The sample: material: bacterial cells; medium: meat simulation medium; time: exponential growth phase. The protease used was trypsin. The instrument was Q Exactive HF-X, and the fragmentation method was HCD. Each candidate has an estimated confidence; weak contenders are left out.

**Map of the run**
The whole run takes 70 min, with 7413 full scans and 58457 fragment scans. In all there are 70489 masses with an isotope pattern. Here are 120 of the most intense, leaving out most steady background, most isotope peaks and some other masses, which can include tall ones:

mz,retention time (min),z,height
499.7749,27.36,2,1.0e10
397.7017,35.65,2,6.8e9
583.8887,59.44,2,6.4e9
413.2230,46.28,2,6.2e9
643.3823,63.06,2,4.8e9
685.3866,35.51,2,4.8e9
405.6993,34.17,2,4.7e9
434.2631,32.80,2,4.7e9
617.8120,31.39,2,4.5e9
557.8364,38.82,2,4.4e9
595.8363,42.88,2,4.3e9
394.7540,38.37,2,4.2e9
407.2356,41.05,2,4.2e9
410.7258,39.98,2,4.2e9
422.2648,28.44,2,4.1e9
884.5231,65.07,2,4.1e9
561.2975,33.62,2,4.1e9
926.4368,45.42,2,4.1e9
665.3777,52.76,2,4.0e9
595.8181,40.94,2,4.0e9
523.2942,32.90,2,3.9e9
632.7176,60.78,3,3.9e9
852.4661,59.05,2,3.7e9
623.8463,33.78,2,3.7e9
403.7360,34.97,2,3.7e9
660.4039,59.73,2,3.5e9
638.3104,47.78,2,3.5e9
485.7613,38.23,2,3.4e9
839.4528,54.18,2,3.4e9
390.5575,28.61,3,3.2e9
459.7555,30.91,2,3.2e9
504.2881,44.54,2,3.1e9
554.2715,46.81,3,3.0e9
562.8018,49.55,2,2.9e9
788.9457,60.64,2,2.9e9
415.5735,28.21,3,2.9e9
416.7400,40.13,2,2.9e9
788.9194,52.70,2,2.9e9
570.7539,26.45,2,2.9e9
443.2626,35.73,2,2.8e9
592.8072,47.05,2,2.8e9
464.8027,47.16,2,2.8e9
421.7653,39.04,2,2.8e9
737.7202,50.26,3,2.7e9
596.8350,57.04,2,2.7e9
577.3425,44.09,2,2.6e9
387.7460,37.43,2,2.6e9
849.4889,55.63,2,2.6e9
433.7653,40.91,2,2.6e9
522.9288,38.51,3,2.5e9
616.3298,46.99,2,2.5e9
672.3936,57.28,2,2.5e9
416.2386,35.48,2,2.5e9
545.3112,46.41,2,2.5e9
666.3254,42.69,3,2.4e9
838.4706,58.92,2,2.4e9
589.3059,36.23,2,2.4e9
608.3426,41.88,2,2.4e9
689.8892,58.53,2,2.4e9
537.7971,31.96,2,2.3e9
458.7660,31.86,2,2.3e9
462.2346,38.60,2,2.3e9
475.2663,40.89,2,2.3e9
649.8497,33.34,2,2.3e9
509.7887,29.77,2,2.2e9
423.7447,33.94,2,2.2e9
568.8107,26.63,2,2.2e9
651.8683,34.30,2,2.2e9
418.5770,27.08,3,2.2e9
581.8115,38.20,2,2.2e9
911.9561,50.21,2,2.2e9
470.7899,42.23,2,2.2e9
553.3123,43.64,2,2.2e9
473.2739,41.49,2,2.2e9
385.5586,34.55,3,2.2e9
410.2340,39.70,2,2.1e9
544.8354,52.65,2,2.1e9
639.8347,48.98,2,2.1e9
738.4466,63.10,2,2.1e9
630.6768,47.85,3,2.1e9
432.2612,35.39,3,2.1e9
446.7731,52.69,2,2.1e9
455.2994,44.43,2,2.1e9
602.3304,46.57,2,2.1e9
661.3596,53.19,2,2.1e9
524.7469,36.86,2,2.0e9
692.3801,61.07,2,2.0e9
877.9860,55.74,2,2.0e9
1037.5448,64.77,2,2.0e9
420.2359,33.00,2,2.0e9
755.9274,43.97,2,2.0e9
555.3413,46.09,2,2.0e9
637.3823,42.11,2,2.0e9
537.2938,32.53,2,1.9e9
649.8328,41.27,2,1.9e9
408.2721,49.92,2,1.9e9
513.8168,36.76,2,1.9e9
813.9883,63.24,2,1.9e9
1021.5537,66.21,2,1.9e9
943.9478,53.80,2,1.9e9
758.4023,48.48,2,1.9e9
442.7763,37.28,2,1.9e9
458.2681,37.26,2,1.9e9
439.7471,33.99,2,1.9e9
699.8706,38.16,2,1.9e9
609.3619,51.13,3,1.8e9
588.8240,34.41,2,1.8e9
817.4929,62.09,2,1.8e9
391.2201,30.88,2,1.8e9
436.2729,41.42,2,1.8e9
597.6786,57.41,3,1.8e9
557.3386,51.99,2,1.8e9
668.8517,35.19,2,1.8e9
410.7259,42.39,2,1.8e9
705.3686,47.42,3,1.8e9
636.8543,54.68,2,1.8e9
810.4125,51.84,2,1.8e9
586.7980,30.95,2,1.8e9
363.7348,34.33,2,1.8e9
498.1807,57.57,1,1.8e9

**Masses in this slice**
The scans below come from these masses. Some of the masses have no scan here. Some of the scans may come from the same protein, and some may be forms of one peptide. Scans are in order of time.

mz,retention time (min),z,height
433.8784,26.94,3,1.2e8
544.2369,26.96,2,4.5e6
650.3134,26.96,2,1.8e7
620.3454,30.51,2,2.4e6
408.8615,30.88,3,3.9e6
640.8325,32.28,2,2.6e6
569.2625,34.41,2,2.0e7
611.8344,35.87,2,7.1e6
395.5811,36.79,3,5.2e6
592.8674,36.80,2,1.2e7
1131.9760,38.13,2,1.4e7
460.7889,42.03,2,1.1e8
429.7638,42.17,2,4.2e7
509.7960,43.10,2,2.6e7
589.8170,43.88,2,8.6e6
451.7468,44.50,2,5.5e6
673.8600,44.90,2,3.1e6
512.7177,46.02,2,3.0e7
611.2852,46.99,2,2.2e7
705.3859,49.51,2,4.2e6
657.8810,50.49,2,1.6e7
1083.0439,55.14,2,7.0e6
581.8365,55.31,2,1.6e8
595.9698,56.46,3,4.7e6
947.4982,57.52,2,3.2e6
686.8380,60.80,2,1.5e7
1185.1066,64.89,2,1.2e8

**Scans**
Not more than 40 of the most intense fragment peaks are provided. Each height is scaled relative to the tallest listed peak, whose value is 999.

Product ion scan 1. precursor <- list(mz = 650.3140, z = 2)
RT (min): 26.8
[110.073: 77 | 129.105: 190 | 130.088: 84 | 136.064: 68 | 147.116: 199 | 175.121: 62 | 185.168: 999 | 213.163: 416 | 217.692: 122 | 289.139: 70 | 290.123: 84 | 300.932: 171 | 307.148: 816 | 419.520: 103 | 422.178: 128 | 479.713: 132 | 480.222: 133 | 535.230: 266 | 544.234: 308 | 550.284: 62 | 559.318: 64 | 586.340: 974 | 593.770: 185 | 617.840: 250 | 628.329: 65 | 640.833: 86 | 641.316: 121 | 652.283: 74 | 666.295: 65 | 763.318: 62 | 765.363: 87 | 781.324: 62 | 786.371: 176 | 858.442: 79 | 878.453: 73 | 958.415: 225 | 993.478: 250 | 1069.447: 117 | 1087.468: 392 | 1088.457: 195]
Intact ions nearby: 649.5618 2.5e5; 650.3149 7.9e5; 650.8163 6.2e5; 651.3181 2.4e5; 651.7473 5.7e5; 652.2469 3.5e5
Top hit: LVEGDHNIDC[+57.0215]K
How sure: 99%
From: Alkylphosphonate uptake protein in phosphonate metabolism (phnA, A0A1D2KFW7)
Explained peaks:
147.116	y1
307.148	y2
422.178	y3
786.371	y6
958.415	y8
479.713	y8²⁺
1087.468	y9
544.234	y9²⁺
593.770	y10²⁺
213.163	b2
765.363	b7
878.453	b8
993.478	b9
129.105	y1-H2O
130.088	y1-NH3
289.139	y2-H2O
290.123	y2-NH3
1069.447	y9-H2O
535.230	y9-H2O²⁺
185.168	a2
110.073	immonium H

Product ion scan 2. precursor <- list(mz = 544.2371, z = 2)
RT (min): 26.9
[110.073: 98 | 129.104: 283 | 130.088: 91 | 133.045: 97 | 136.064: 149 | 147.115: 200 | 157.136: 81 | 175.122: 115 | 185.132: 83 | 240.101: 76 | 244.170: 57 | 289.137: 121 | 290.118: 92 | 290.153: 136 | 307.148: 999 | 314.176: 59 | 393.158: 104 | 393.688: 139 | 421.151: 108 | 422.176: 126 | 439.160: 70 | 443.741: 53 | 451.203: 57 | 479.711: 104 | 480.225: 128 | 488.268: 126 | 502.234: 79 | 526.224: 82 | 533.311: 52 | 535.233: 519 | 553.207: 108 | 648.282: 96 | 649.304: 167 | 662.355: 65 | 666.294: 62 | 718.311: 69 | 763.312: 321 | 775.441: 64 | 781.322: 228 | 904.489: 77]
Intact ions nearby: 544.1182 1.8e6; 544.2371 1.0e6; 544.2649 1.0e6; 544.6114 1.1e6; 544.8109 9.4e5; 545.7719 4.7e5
Against scan 1, this peptide measures about 212.15 Da lighter. The two peak together, so the shorter may have broken off the longer in the ion source. The peaks in common include that scan's y1, y2, y3 and y8²⁺. Shifted by that mass: that scan's b7 to 553.207 (b5 here), b8 to 666.294 (b6 here), b9 to 781.322 (b7 here).
Top hit: EGDHNIDC[+57.0215]K
How sure: 99%
From: Alkylphosphonate uptake protein in phosphonate metabolism (phnA, A0A1D2KFW7)
Explained peaks:
147.115	y1
307.148	y2
422.176	y3
649.304	y5
393.688	y6²⁺
451.203	y7²⁺
479.711	y8²⁺
439.160	b4
553.207	b5
666.294	b6
781.322	b7
129.104	y1-H2O
130.088	y1-NH3
289.137	y2-H2O
290.118	y2-NH3
421.151	b4-H2O
648.282	b6-H2O
763.312	b7-H2O
535.233	parent-H2O²⁺
480.225	internal-DHNI
110.073	immonium H
133.045	immonium C(cam)

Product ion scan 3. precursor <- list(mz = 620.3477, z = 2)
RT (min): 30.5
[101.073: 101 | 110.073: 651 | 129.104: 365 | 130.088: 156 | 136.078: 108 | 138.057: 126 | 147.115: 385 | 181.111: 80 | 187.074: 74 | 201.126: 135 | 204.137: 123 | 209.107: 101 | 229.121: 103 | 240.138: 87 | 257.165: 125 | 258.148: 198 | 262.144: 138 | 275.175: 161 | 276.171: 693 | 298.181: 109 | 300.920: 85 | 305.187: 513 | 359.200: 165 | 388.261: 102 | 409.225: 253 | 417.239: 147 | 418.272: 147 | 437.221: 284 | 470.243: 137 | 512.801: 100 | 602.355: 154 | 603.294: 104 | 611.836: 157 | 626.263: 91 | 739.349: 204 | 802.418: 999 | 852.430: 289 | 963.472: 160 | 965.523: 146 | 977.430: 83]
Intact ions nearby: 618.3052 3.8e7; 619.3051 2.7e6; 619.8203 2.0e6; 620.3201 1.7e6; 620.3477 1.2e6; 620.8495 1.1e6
Top hit: TNGSHEIIIQK
How sure: 99%
From: Putative translation regulator (yvyE, A0A1D2LSU4)
Explained peaks:
147.115	y1
275.175	y2
388.261	y3
512.801	y9²⁺
626.263	b6
739.349	b7
852.430	b8
965.523	b9
129.104	y1-H2O
130.088	y1-NH3
257.165	y2-H2O
258.148	y2-NH3
611.836	parent-NH3²⁺
101.073	immonium Q
110.073	immonium H

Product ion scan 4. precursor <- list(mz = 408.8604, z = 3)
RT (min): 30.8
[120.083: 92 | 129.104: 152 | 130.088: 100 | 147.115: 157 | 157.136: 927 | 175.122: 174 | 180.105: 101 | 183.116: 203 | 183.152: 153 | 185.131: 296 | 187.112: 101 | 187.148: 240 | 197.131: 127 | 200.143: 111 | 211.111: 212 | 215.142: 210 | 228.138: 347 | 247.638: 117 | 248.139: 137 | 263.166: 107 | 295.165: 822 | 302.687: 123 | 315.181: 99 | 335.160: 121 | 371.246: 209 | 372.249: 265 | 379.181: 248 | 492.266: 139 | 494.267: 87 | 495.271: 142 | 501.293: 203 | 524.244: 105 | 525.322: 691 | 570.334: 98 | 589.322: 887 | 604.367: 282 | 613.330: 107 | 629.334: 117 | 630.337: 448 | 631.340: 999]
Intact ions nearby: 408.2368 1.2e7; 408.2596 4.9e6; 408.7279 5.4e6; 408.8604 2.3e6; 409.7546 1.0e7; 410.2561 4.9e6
Top hit: LM[+15.9949]YDHGM[+15.9949]IGR
How sure: 60%
From: Coproheme decarboxylase (hemQ, A0A1D2LJE6), if the peptide is right
Explained peaks:
175.122	y1
492.266	y4
335.160	y6-NH3²⁺

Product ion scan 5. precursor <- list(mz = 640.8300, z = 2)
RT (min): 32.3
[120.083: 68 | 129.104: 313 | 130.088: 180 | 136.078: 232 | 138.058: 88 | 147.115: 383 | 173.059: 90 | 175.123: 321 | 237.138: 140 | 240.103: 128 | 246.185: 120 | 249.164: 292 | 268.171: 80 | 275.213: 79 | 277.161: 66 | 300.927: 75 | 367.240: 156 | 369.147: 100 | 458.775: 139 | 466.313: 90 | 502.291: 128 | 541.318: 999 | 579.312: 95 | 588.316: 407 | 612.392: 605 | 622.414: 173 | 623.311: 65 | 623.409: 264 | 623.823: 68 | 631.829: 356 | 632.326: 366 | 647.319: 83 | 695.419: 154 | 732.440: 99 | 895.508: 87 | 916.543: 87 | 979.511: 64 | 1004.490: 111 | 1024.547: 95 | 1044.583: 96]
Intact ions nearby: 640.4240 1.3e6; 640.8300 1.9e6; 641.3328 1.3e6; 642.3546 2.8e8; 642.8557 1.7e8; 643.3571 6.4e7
Top hit: none found

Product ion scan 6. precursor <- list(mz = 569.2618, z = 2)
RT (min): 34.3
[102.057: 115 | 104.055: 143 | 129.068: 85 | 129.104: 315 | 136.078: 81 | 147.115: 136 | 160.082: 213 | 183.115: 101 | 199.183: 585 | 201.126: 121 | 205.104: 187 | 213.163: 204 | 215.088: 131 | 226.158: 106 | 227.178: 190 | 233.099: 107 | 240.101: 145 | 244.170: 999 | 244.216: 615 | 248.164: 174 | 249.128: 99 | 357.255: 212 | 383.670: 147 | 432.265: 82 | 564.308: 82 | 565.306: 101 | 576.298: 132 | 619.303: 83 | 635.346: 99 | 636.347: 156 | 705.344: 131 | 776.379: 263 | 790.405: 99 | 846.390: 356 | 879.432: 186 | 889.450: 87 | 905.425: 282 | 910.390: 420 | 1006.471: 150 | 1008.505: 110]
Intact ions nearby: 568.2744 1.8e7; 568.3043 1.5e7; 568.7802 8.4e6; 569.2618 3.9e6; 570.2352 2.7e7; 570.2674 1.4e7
Top hit: MTEAETNWR
How sure: 99%
From: tRNA (Adenosine(37)-N6)-threonylcarbamoyltransferase complex dimerization subunit type 1 TsaB (tsaB, A0A1D2L2W7)
Explained peaks:
576.298	y4
705.344	y5
776.379	y6
905.425	y7
1006.471	y8
233.099	b2
215.088	b2-H2O
205.104	a2
102.057	immonium E
104.055	immonium M

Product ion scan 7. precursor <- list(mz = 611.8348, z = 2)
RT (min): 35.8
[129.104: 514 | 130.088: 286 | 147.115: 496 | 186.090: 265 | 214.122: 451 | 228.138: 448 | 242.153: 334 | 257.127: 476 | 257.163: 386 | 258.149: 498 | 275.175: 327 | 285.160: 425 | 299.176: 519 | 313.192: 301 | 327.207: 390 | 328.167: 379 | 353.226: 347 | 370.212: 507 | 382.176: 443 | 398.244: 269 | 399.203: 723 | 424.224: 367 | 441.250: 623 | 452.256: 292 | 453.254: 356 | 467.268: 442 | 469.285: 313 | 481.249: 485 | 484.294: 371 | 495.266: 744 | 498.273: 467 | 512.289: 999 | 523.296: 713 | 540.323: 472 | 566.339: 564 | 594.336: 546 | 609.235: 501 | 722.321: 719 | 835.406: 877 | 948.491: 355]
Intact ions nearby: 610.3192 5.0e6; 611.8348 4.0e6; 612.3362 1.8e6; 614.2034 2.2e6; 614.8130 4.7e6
Compared with scan 3, the neutral mass is about 17.03 Da lighter. Recurring here: scan 3's y1 and y2. Moved by the same mass: that scan's b6 to 609.235, b7 to 722.321, b8 to 835.406, b9 to 948.491.
Top hit: TN[-17.0265]GSHEIIIQK
How sure: 70%
From: Putative translation regulator (yvyE, A0A1D2LSU4), if the peptide is right
Explained peaks:
147.115	y1
275.175	y2
484.294	y8²⁺
609.235	b6
722.321	b7
835.406	b8
948.491	b9
129.104	y1-H2O
130.088	y1-NH3
257.163	y2-H2O
258.149	y2-NH3

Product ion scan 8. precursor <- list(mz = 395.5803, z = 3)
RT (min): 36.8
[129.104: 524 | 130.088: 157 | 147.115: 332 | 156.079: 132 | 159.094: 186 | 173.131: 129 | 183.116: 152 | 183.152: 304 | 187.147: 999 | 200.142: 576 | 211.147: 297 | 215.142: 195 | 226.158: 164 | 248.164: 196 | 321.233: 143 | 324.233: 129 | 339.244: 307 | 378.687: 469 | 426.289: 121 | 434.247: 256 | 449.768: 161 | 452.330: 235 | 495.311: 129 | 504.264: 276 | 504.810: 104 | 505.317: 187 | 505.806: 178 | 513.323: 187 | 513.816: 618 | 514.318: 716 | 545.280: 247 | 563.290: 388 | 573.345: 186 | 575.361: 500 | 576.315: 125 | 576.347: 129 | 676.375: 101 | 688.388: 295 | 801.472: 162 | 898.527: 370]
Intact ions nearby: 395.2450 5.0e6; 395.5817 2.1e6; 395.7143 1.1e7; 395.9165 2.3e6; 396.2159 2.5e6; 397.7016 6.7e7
Top hit: RLGVSVANIQK
How sure: 90%
From: UDP-N-acetylmuramoyl-tripeptide--D-alanyl-D-alanine ligase (murF, A0A291C1D6)
Explained peaks:
147.115	y1
573.345	y5
426.289	b4
513.323	b5
130.088	y1-NH3
505.806	y10-H2O²⁺
495.311	b5-H2O

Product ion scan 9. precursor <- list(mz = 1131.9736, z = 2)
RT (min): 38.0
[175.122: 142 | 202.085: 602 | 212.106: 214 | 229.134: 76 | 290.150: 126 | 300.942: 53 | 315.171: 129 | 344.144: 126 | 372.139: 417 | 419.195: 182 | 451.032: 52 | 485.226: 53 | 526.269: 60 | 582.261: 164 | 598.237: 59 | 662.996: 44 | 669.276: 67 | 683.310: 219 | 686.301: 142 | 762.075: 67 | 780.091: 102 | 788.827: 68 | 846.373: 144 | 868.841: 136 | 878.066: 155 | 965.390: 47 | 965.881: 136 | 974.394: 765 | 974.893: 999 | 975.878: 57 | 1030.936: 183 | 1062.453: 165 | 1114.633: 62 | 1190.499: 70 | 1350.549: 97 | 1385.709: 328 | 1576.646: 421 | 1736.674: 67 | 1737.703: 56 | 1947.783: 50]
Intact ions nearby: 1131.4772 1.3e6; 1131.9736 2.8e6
Top hit: SNLPNC[+57.0215]PEC[+57.0215]QSEYTYEDR isolated at M+1
How sure: 99%
From: Alkylphosphonate uptake protein in phosphonate metabolism (phnA, A0A1D2KFW7)
Explained peaks:
175.122	y1
290.150	y2
419.195	y3
582.261	y4
683.310	y5
846.373	y6
1062.453	y8
1350.549	y10
1576.646	y12
788.827	y12²⁺
1736.674	y13
868.841	y13²⁺
1947.783	y15
974.394	y15²⁺
1030.936	y16²⁺
202.085	b2
315.171	b3
526.269	b5
686.301	b6
965.390	y15-H2O²⁺
965.881	y15-NH3²⁺
669.276	b6-NH3
212.106	internal-PN
372.139	internal-PNC[+57.0215]
485.226	internal-LPNC[+57.0215]
598.237	internal-PNC[+57.0215]PE
974.893	y15²⁺ iso1

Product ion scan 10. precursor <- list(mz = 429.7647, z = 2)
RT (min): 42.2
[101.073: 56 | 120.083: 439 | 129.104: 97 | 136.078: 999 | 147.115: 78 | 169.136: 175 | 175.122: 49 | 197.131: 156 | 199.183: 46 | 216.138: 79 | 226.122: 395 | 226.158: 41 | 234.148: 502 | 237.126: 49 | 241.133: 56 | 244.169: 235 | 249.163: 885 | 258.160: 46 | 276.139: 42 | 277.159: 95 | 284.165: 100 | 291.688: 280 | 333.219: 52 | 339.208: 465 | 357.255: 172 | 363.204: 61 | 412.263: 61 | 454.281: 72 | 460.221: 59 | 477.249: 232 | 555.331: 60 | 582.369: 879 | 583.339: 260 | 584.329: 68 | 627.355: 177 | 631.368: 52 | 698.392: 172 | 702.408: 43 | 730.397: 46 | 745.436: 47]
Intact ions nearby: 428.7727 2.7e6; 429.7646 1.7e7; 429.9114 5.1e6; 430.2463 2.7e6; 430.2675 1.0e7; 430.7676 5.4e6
Top hit: LYPQLPK
How sure: 99%
From: Coproheme decarboxylase (hemQ, A0A1D2LJE6)
Explained peaks:
147.115	y1
244.169	y2
357.255	y3
582.369	y5
291.688	y5²⁺
745.436	y6
277.159	b2
129.104	y1-H2O
226.158	y2-H2O
249.163	a2
226.122	internal-PQ
339.208	internal-PQL
101.073	immonium Q
136.078	immonium Y

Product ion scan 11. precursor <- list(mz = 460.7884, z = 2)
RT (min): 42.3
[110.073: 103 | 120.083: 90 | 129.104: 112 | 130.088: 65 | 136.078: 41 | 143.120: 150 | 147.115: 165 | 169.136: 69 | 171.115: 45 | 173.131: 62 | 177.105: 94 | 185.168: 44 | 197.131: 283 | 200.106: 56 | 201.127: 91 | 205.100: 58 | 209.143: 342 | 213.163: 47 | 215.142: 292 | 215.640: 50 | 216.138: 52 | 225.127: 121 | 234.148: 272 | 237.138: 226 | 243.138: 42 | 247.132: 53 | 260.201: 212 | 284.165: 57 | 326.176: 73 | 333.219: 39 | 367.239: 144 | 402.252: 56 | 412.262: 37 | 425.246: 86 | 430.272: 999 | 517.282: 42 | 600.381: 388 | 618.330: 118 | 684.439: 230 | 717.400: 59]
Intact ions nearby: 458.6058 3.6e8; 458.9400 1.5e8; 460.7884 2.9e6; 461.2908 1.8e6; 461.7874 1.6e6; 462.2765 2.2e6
Top hit: HVPLDVLK
How sure: 90%
From: Cytidylate kinase (cmk, A0A1D2LVR7)
Explained peaks:
147.115	y1
260.201	y2
684.439	y6
237.138	b2
130.088	y1-NH3
209.143	a2
110.073	immonium H

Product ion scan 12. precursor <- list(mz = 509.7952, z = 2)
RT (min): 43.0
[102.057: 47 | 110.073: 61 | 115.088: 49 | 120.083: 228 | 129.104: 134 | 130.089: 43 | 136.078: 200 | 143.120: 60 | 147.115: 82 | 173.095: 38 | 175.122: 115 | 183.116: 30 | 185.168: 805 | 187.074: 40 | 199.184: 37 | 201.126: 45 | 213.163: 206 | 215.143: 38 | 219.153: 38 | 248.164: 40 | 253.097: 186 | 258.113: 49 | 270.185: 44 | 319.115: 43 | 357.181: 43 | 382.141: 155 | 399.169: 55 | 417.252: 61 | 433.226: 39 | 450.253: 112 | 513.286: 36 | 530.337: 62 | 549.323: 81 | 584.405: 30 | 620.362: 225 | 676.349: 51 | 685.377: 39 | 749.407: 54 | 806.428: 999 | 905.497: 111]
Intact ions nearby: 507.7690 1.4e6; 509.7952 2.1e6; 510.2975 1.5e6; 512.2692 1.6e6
Top hit: LVGEAVFQR
How sure: 99%
From: UDP-N-acetylmuramoyl-tripeptide--D-alanyl-D-alanine ligase (murF, A0A291C1D6)
Explained peaks:
175.122	y1
450.253	y3
549.323	y4
620.362	y5
749.407	y6
806.428	y7
905.497	y8
213.163	b2
270.185	b3
433.226	y3-NH3
185.168	a2
187.074	internal-GE
258.113	internal-GEA
357.181	internal-VGEA
102.057	immonium E
120.083	immonium F

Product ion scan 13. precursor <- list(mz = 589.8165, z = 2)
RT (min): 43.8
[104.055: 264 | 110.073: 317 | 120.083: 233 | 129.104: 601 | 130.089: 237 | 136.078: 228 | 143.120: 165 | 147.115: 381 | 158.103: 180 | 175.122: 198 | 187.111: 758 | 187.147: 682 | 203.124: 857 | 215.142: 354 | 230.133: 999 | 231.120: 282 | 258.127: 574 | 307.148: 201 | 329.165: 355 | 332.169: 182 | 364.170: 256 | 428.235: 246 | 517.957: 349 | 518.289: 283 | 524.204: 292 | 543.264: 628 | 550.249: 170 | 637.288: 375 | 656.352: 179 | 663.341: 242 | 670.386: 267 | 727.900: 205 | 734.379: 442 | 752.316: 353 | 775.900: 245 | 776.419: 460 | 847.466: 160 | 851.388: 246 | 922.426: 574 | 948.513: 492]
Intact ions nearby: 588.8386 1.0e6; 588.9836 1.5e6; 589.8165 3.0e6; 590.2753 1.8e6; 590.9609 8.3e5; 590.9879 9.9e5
Top hit: MVTLAIDSSNK
How sure: 99%
From: tRNA (Adenosine(37)-N6)-threonylcarbamoyltransferase complex dimerization subunit type 1 TsaB (tsaB, A0A1D2L2W7)
Explained peaks:
147.115	y1
663.341	y6
734.379	y7
847.466	y8
948.513	y9
231.120	b2
332.169	b3
129.104	y1-H2O
130.089	y1-NH3
203.124	a2
104.055	immonium M

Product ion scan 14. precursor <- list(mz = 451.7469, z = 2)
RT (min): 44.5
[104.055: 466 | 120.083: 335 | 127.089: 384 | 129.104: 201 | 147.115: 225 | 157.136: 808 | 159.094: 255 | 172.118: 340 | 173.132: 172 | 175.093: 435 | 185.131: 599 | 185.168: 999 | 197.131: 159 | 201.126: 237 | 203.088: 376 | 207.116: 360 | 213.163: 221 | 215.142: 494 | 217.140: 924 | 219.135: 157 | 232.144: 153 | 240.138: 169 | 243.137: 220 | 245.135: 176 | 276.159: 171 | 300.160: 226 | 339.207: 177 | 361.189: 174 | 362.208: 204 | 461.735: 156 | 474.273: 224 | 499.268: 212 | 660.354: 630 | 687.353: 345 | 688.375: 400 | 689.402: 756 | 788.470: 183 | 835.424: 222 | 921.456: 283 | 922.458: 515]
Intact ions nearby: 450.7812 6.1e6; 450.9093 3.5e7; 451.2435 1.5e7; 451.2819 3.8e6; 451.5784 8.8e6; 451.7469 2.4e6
Top hit: LEWIEGR
How sure: 98%
From: UDP-N-acetylmuramoyl-tripeptide--D-alanyl-D-alanine ligase (murF, A0A291C1D6)
Explained peaks:
232.144	y2
361.189	y3
474.273	y4
660.354	y5
243.137	b2
215.142	a2
159.094	immonium W
Another precursor seems to contribute: IAMLSFSTHGSAK [z=3] - y1 147.115, b2 185.131, y4 362.208, y5 499.268, y7 687.353, y9 921.456

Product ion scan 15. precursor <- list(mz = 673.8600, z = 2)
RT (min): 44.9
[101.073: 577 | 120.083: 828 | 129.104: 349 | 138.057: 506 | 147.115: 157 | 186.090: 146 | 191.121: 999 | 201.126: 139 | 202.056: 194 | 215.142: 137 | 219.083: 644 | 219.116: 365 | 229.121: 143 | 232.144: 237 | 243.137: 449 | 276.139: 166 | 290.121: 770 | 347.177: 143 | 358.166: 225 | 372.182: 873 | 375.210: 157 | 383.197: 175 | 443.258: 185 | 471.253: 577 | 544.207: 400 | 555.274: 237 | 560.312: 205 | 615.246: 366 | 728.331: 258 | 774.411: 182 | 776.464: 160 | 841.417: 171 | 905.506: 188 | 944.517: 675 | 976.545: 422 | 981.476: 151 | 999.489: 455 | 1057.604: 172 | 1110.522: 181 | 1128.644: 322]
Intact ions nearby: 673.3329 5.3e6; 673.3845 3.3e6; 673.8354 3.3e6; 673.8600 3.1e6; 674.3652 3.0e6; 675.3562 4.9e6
Top hit: AM[+15.9949]AIGLVDGNEIK
How sure: 90%
From: tRNA (Adenosine(37)-N6)-threonylcarbamoyltransferase complex dimerization subunit type 1 TsaB (tsaB, A0A1D2L2W7)
Explained peaks:
147.115	y1
560.312	y5
774.411	y7
944.517	y9
1057.604	y10
1128.644	y11
219.083	b2
290.121	b3
129.104	y1-H2O

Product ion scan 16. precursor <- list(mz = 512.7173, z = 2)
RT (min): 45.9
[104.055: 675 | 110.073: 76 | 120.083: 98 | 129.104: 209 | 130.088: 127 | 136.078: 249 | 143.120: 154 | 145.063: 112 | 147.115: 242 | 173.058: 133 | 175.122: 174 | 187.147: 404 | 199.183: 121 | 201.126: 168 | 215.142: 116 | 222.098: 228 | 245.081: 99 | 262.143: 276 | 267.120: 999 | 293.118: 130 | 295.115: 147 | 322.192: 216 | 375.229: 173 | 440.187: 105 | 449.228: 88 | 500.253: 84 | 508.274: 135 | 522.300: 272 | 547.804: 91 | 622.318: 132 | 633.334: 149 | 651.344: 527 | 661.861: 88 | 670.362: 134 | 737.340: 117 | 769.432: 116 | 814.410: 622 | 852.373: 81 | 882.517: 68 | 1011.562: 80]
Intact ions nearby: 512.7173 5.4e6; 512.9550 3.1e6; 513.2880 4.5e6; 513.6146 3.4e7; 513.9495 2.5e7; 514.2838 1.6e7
Top hit: DGDDNWFR
How sure: 90%
From: Coproheme decarboxylase (hemQ, A0A1D2LJE6)
Explained peaks:
175.122	y1
322.192	y2
508.274	y3
622.318	y4
737.340	y5
852.373	y6
173.058	b2
145.063	a2
120.083	immonium F
Another precursor seems to contribute: VADEIEIVGIHDTK [z=3] - y1 147.115, y4 500.253, y6 670.362, y7 769.432, y8 882.517, y9 1011.562

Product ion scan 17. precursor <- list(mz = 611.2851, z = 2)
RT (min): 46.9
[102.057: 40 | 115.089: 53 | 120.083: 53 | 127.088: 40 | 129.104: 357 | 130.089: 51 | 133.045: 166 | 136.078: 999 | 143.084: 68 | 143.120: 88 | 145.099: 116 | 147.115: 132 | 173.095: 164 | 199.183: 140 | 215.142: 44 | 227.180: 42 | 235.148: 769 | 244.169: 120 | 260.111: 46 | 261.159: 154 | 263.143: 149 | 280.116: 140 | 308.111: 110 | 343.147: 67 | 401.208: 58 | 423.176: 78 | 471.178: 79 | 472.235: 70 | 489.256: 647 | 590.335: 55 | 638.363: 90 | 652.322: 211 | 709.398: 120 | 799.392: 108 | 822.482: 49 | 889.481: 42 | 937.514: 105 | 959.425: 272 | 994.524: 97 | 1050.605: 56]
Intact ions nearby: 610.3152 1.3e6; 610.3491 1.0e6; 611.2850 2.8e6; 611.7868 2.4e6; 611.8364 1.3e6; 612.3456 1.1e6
Top hit: YVC[+57.0215]FYPMNK
How sure: 99%
From: Coproheme decarboxylase (hemQ, A0A1D2LJE6)
Explained peaks:
147.115	y1
261.159	y2
489.256	y4
652.322	y5
799.392	y6
959.425	y7
263.143	b2
423.176	b3
129.104	y1-H2O
130.089	y1-NH3
235.148	a2
260.111	internal-VC[+57.0215]
280.116	internal-C[+57.0215]F-CO
308.111	internal-C[+57.0215]F
343.147	internal-PMN
471.178	internal-C[+57.0215]FY
120.083	immonium F
133.045	immonium C(cam)
136.078	immonium Y
Another precursor seems to contribute: TALDIAGATYVK [z=2] - b2 173.095, b4 401.208, y6 638.363, y7 709.398, y8 822.482, y9 937.514, y10 1050.605

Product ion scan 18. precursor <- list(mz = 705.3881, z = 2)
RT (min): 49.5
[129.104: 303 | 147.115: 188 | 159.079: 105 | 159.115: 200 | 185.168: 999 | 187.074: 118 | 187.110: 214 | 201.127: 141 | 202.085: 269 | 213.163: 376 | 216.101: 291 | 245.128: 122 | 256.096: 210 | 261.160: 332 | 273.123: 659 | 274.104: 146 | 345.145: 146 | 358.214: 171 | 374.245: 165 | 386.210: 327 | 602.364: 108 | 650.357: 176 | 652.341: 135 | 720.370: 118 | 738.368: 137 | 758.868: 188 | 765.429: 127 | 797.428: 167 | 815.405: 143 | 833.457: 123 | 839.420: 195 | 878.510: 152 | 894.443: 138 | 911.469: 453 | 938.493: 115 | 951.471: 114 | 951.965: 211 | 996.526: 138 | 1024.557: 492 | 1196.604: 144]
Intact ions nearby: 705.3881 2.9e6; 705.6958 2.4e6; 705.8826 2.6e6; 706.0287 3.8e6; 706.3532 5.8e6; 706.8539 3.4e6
Top hit: SGGAIINFSTSVTR
How sure: 90%
From: 3-ketoacyl-ACP reductase (BTBSAS_20121, A0A1D2LYM8)
Explained peaks:
650.357	y6
797.428	y7
911.469	y8
1024.557	y9
202.085	b3
273.123	b4
386.210	b5
358.214	y3-NH3
894.443	y8-NH3
245.128	a4
Another precursor seems to contribute: SQEAYLAMELEK [z=2] - y1 147.115, b2 216.101, b3 345.145, y6 720.370, y7 833.457, y8 996.526, y10 1196.604

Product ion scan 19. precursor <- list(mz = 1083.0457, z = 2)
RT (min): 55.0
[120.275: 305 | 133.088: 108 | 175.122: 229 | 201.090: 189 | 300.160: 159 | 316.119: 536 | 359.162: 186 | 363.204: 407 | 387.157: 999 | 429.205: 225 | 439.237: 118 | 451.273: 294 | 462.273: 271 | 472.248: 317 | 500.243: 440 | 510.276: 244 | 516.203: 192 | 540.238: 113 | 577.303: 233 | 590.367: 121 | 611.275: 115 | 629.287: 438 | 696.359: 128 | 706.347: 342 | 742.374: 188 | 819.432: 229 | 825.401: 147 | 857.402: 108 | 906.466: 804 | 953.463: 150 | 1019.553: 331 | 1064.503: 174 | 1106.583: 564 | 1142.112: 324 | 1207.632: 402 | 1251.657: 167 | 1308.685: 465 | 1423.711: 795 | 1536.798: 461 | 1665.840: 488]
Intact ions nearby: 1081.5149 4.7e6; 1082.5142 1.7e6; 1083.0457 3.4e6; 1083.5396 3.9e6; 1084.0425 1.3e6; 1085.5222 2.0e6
Top hit: AEDAIELDTTSLSIEDVSTR
How sure: 99%
From: Cytidylate kinase (cmk, A0A1D2LVR7)
Explained peaks:
175.122	y1
363.204	y3
462.273	y4
577.303	y5
706.347	y6
819.432	y7
906.466	y8
1019.553	y9
1106.583	y10
1207.632	y11
1308.685	y12
1423.711	y13
1536.798	y14
1665.840	y15
201.090	b2
316.119	b3
387.157	b4
500.243	b5
629.287	b6
742.374	b7
857.402	b8
611.275	b6-H2O
359.162	a4
472.248	a5
300.160	internal-DAI
429.205	internal-EDAI

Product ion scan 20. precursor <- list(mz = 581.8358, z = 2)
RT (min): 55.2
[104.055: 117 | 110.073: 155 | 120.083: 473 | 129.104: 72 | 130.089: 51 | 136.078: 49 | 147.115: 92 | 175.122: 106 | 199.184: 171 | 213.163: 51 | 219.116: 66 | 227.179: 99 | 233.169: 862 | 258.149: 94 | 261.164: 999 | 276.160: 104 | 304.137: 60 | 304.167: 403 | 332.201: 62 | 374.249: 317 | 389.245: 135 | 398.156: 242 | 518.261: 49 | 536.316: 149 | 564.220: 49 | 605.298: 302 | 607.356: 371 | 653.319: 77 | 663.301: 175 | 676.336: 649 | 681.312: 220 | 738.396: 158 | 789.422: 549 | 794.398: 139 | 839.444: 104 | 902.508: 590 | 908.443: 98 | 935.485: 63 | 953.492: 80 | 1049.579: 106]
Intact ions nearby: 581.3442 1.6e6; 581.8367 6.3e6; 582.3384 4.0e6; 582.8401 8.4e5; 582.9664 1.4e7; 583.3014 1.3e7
Top hit: IFLLASVDER
How sure: 99%
From: Cytidylate kinase (cmk, A0A1D2LVR7)
Explained peaks:
175.122	y1
304.167	y2
518.261	y4
605.298	y5
676.336	y6
789.422	y7
902.508	y8
1049.579	y9
261.164	b2
374.249	b3
233.169	a2
199.184	internal-LL-CO
227.179	internal-LL
258.149	internal-ASV
120.083	immonium F

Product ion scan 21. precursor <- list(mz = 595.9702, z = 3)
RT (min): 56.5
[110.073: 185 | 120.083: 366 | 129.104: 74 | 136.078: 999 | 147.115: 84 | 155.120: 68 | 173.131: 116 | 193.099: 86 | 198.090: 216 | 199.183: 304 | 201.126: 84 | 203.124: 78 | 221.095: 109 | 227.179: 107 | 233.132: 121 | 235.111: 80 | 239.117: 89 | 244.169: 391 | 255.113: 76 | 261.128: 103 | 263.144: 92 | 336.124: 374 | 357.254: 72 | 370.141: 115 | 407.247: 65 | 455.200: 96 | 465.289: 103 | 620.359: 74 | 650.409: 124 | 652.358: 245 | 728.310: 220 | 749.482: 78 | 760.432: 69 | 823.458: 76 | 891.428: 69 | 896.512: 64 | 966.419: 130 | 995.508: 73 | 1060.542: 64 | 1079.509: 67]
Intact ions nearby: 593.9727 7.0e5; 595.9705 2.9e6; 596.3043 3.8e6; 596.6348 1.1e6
Top hit: YGDFPYFM[+15.9949]VGVHLPK
How sure: 99%
From: Coproheme decarboxylase (hemQ, A0A1D2LJE6)
Explained peaks:
147.115	y1
244.169	y2
357.254	y3
650.409	y6
749.482	y7
896.512	y8
652.358	y11²⁺
221.095	b2
336.124	b3
129.104	y1-H2O
620.359	y11-CH4SO²⁺
193.099	a2
233.132	internal-PY-CO
261.128	internal-PY
407.247	internal-GVHL
110.073	immonium H
120.083	immonium F
136.078	immonium Y

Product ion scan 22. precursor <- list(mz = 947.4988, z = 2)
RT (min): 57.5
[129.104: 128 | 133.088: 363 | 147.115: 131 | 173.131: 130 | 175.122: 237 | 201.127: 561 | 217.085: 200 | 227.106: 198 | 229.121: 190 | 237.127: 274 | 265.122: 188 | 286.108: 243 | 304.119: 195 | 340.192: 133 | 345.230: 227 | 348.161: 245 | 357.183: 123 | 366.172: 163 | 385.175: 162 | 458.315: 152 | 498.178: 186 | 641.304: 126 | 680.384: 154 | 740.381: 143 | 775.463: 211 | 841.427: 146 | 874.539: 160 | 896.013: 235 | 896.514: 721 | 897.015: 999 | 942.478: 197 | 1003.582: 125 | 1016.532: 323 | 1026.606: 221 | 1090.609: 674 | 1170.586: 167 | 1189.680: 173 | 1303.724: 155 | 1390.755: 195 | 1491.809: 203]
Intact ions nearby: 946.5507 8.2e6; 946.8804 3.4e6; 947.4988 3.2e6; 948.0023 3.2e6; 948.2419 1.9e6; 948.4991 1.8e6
Top hit: SESVTSNVSEVAM[+15.9949]VLAVR
How sure: 99%
From: Cytidylate kinase (cmk, A0A1D2LVR7)
Explained peaks:
175.122	y1
345.230	y3
458.315	y4
775.463	y7
874.539	y8
1003.582	y9
1090.609	y10
1189.680	y11
1303.724	y12
1390.755	y13
1491.809	y14
217.085	b2
304.119	b3
1026.606	y10-CH4SO
286.108	b3-H2O
385.175	b4-H2O

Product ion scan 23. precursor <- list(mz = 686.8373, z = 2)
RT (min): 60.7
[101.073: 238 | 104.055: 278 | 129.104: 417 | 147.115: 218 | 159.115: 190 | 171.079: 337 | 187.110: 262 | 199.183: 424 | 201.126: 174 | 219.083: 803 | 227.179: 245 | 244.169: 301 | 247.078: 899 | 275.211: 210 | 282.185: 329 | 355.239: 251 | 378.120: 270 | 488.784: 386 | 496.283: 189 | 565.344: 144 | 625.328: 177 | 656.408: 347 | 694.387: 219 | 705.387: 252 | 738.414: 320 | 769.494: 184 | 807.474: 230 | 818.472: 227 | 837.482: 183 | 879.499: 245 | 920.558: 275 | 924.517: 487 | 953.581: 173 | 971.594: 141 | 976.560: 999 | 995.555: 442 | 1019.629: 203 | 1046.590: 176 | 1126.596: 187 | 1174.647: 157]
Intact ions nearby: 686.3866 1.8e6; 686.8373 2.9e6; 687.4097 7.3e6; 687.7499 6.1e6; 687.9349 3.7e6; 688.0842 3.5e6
Top hit: DMMASVLETTFK
How sure: 99%
From: UDP-N-acetylmuramoyl-tripeptide--D-alanyl-D-alanine ligase (murF, A0A291C1D6)
Explained peaks:
147.115	y1
496.283	y4
625.328	y5
738.414	y6
837.482	y7
924.517	y8
995.555	y9
1126.596	y10
247.078	b2
378.120	b3
129.104	y1-H2O
219.083	a2
104.055	immonium M
Another precursor seems to contribute: VSLLENNIQEVISEVDKK [z=3] - b2 187.110, y2 275.211, y6 705.387, y7 818.472, y9 1046.590, y10 1174.647

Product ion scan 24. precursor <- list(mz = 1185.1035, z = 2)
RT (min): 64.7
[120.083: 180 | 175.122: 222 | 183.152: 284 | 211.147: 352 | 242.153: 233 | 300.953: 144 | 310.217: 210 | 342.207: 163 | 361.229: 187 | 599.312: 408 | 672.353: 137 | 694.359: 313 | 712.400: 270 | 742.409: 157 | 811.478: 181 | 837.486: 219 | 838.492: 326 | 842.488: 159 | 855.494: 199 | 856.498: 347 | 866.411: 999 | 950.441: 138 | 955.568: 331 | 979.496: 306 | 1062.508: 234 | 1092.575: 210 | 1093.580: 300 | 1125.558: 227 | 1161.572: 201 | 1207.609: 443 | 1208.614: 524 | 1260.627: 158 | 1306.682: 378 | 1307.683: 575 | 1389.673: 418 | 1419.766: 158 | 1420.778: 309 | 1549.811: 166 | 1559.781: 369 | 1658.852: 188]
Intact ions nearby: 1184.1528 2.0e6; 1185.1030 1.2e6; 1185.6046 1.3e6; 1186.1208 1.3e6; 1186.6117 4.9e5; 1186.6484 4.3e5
Top hit: no confident match

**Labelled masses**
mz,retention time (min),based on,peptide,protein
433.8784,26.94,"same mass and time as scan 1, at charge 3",LVEGDHNIDC[+57.0215]K,phnA
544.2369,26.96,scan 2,EGDHNIDC[+57.0215]K,phnA
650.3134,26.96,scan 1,LVEGDHNIDC[+57.0215]K,phnA
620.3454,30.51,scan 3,TNGSHEIIIQK,yvyE
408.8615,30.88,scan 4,LM[+15.9949]YDHGM[+15.9949]IGR (uncertain),"hemQ, if the peptide is right"
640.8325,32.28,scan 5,unassigned,-
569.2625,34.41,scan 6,MTEAETNWR,tsaB
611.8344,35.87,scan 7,TN[-17.0265]GSHEIIIQK (uncertain),"yvyE, if the peptide is right"
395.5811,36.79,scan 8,RLGVSVANIQK,murF
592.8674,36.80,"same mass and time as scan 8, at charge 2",RLGVSVANIQK,murF
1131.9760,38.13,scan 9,SNLPNC[+57.0215]PEC[+57.0215]QSEYTYEDR isolated at M+1,phnA
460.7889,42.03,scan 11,HVPLDVLK,cmk
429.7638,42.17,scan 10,LYPQLPK,hemQ
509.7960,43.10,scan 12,LVGEAVFQR,murF
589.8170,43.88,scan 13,MVTLAIDSSNK,tsaB
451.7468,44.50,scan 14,LEWIEGR,murF
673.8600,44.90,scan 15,AM[+15.9949]AIGLVDGNEIK,tsaB
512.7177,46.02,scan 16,DGDDNWFR,hemQ
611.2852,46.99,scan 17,YVC[+57.0215]FYPMNK,hemQ
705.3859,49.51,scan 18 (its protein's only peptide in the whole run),SGGAIINFSTSVTR,3-ketoacyl-ACP reductase (A0A1D2LYM8) (rests on one peptide)
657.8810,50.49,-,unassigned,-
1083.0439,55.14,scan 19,AEDAIELDTTSLSIEDVSTR,cmk
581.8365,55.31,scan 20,IFLLASVDER,cmk
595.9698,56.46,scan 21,YGDFPYFM[+15.9949]VGVHLPK,hemQ
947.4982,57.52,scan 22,SESVTSNVSEVAM[+15.9949]VLAVR,cmk
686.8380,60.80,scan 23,DMMASVLETTFK,murF
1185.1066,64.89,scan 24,unassigned,-

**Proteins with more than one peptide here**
- Scans 1, 2 and 9: 3 peptides of Alkylphosphonate uptake protein in phosphonate metabolism (phnA, A0A1D2KFW7). These scans cover residues 2-19 and 86-96 of its 113 residues.
- Scans 6, 13 and 15: 3 peptides of tRNA (Adenosine(37)-N6)-threonylcarbamoyltransferase complex dimerization subunit type 1 TsaB (tsaB, A0A1D2L2W7). These scans cover residues 1-24 and 220-228 of its 234 residues.
- Scans 8, 12, 14 and 23: 4 peptides of UDP-N-acetylmuramoyl-tripeptide--D-alanyl-D-alanine ligase (murF, A0A291C1D6). These scans cover residues 119-130, 230-238, 295-305 and 317-323 of its 453 residues.
- Scans 10, 16, 17 and 21: 4 peptides of Coproheme decarboxylase (hemQ, A0A1D2LJE6). These scans cover residues 130-136, 139-147, 150-157 and 224-238 of its 247 residues. Scan 4 may belong here too.
- Scans 11, 19, 20 and 22: 4 peptides of Cytidylate kinase (cmk, A0A1D2LVR7). These scans cover residues 93-110, 145-154, 169-176 and 197-216 of its 227 residues.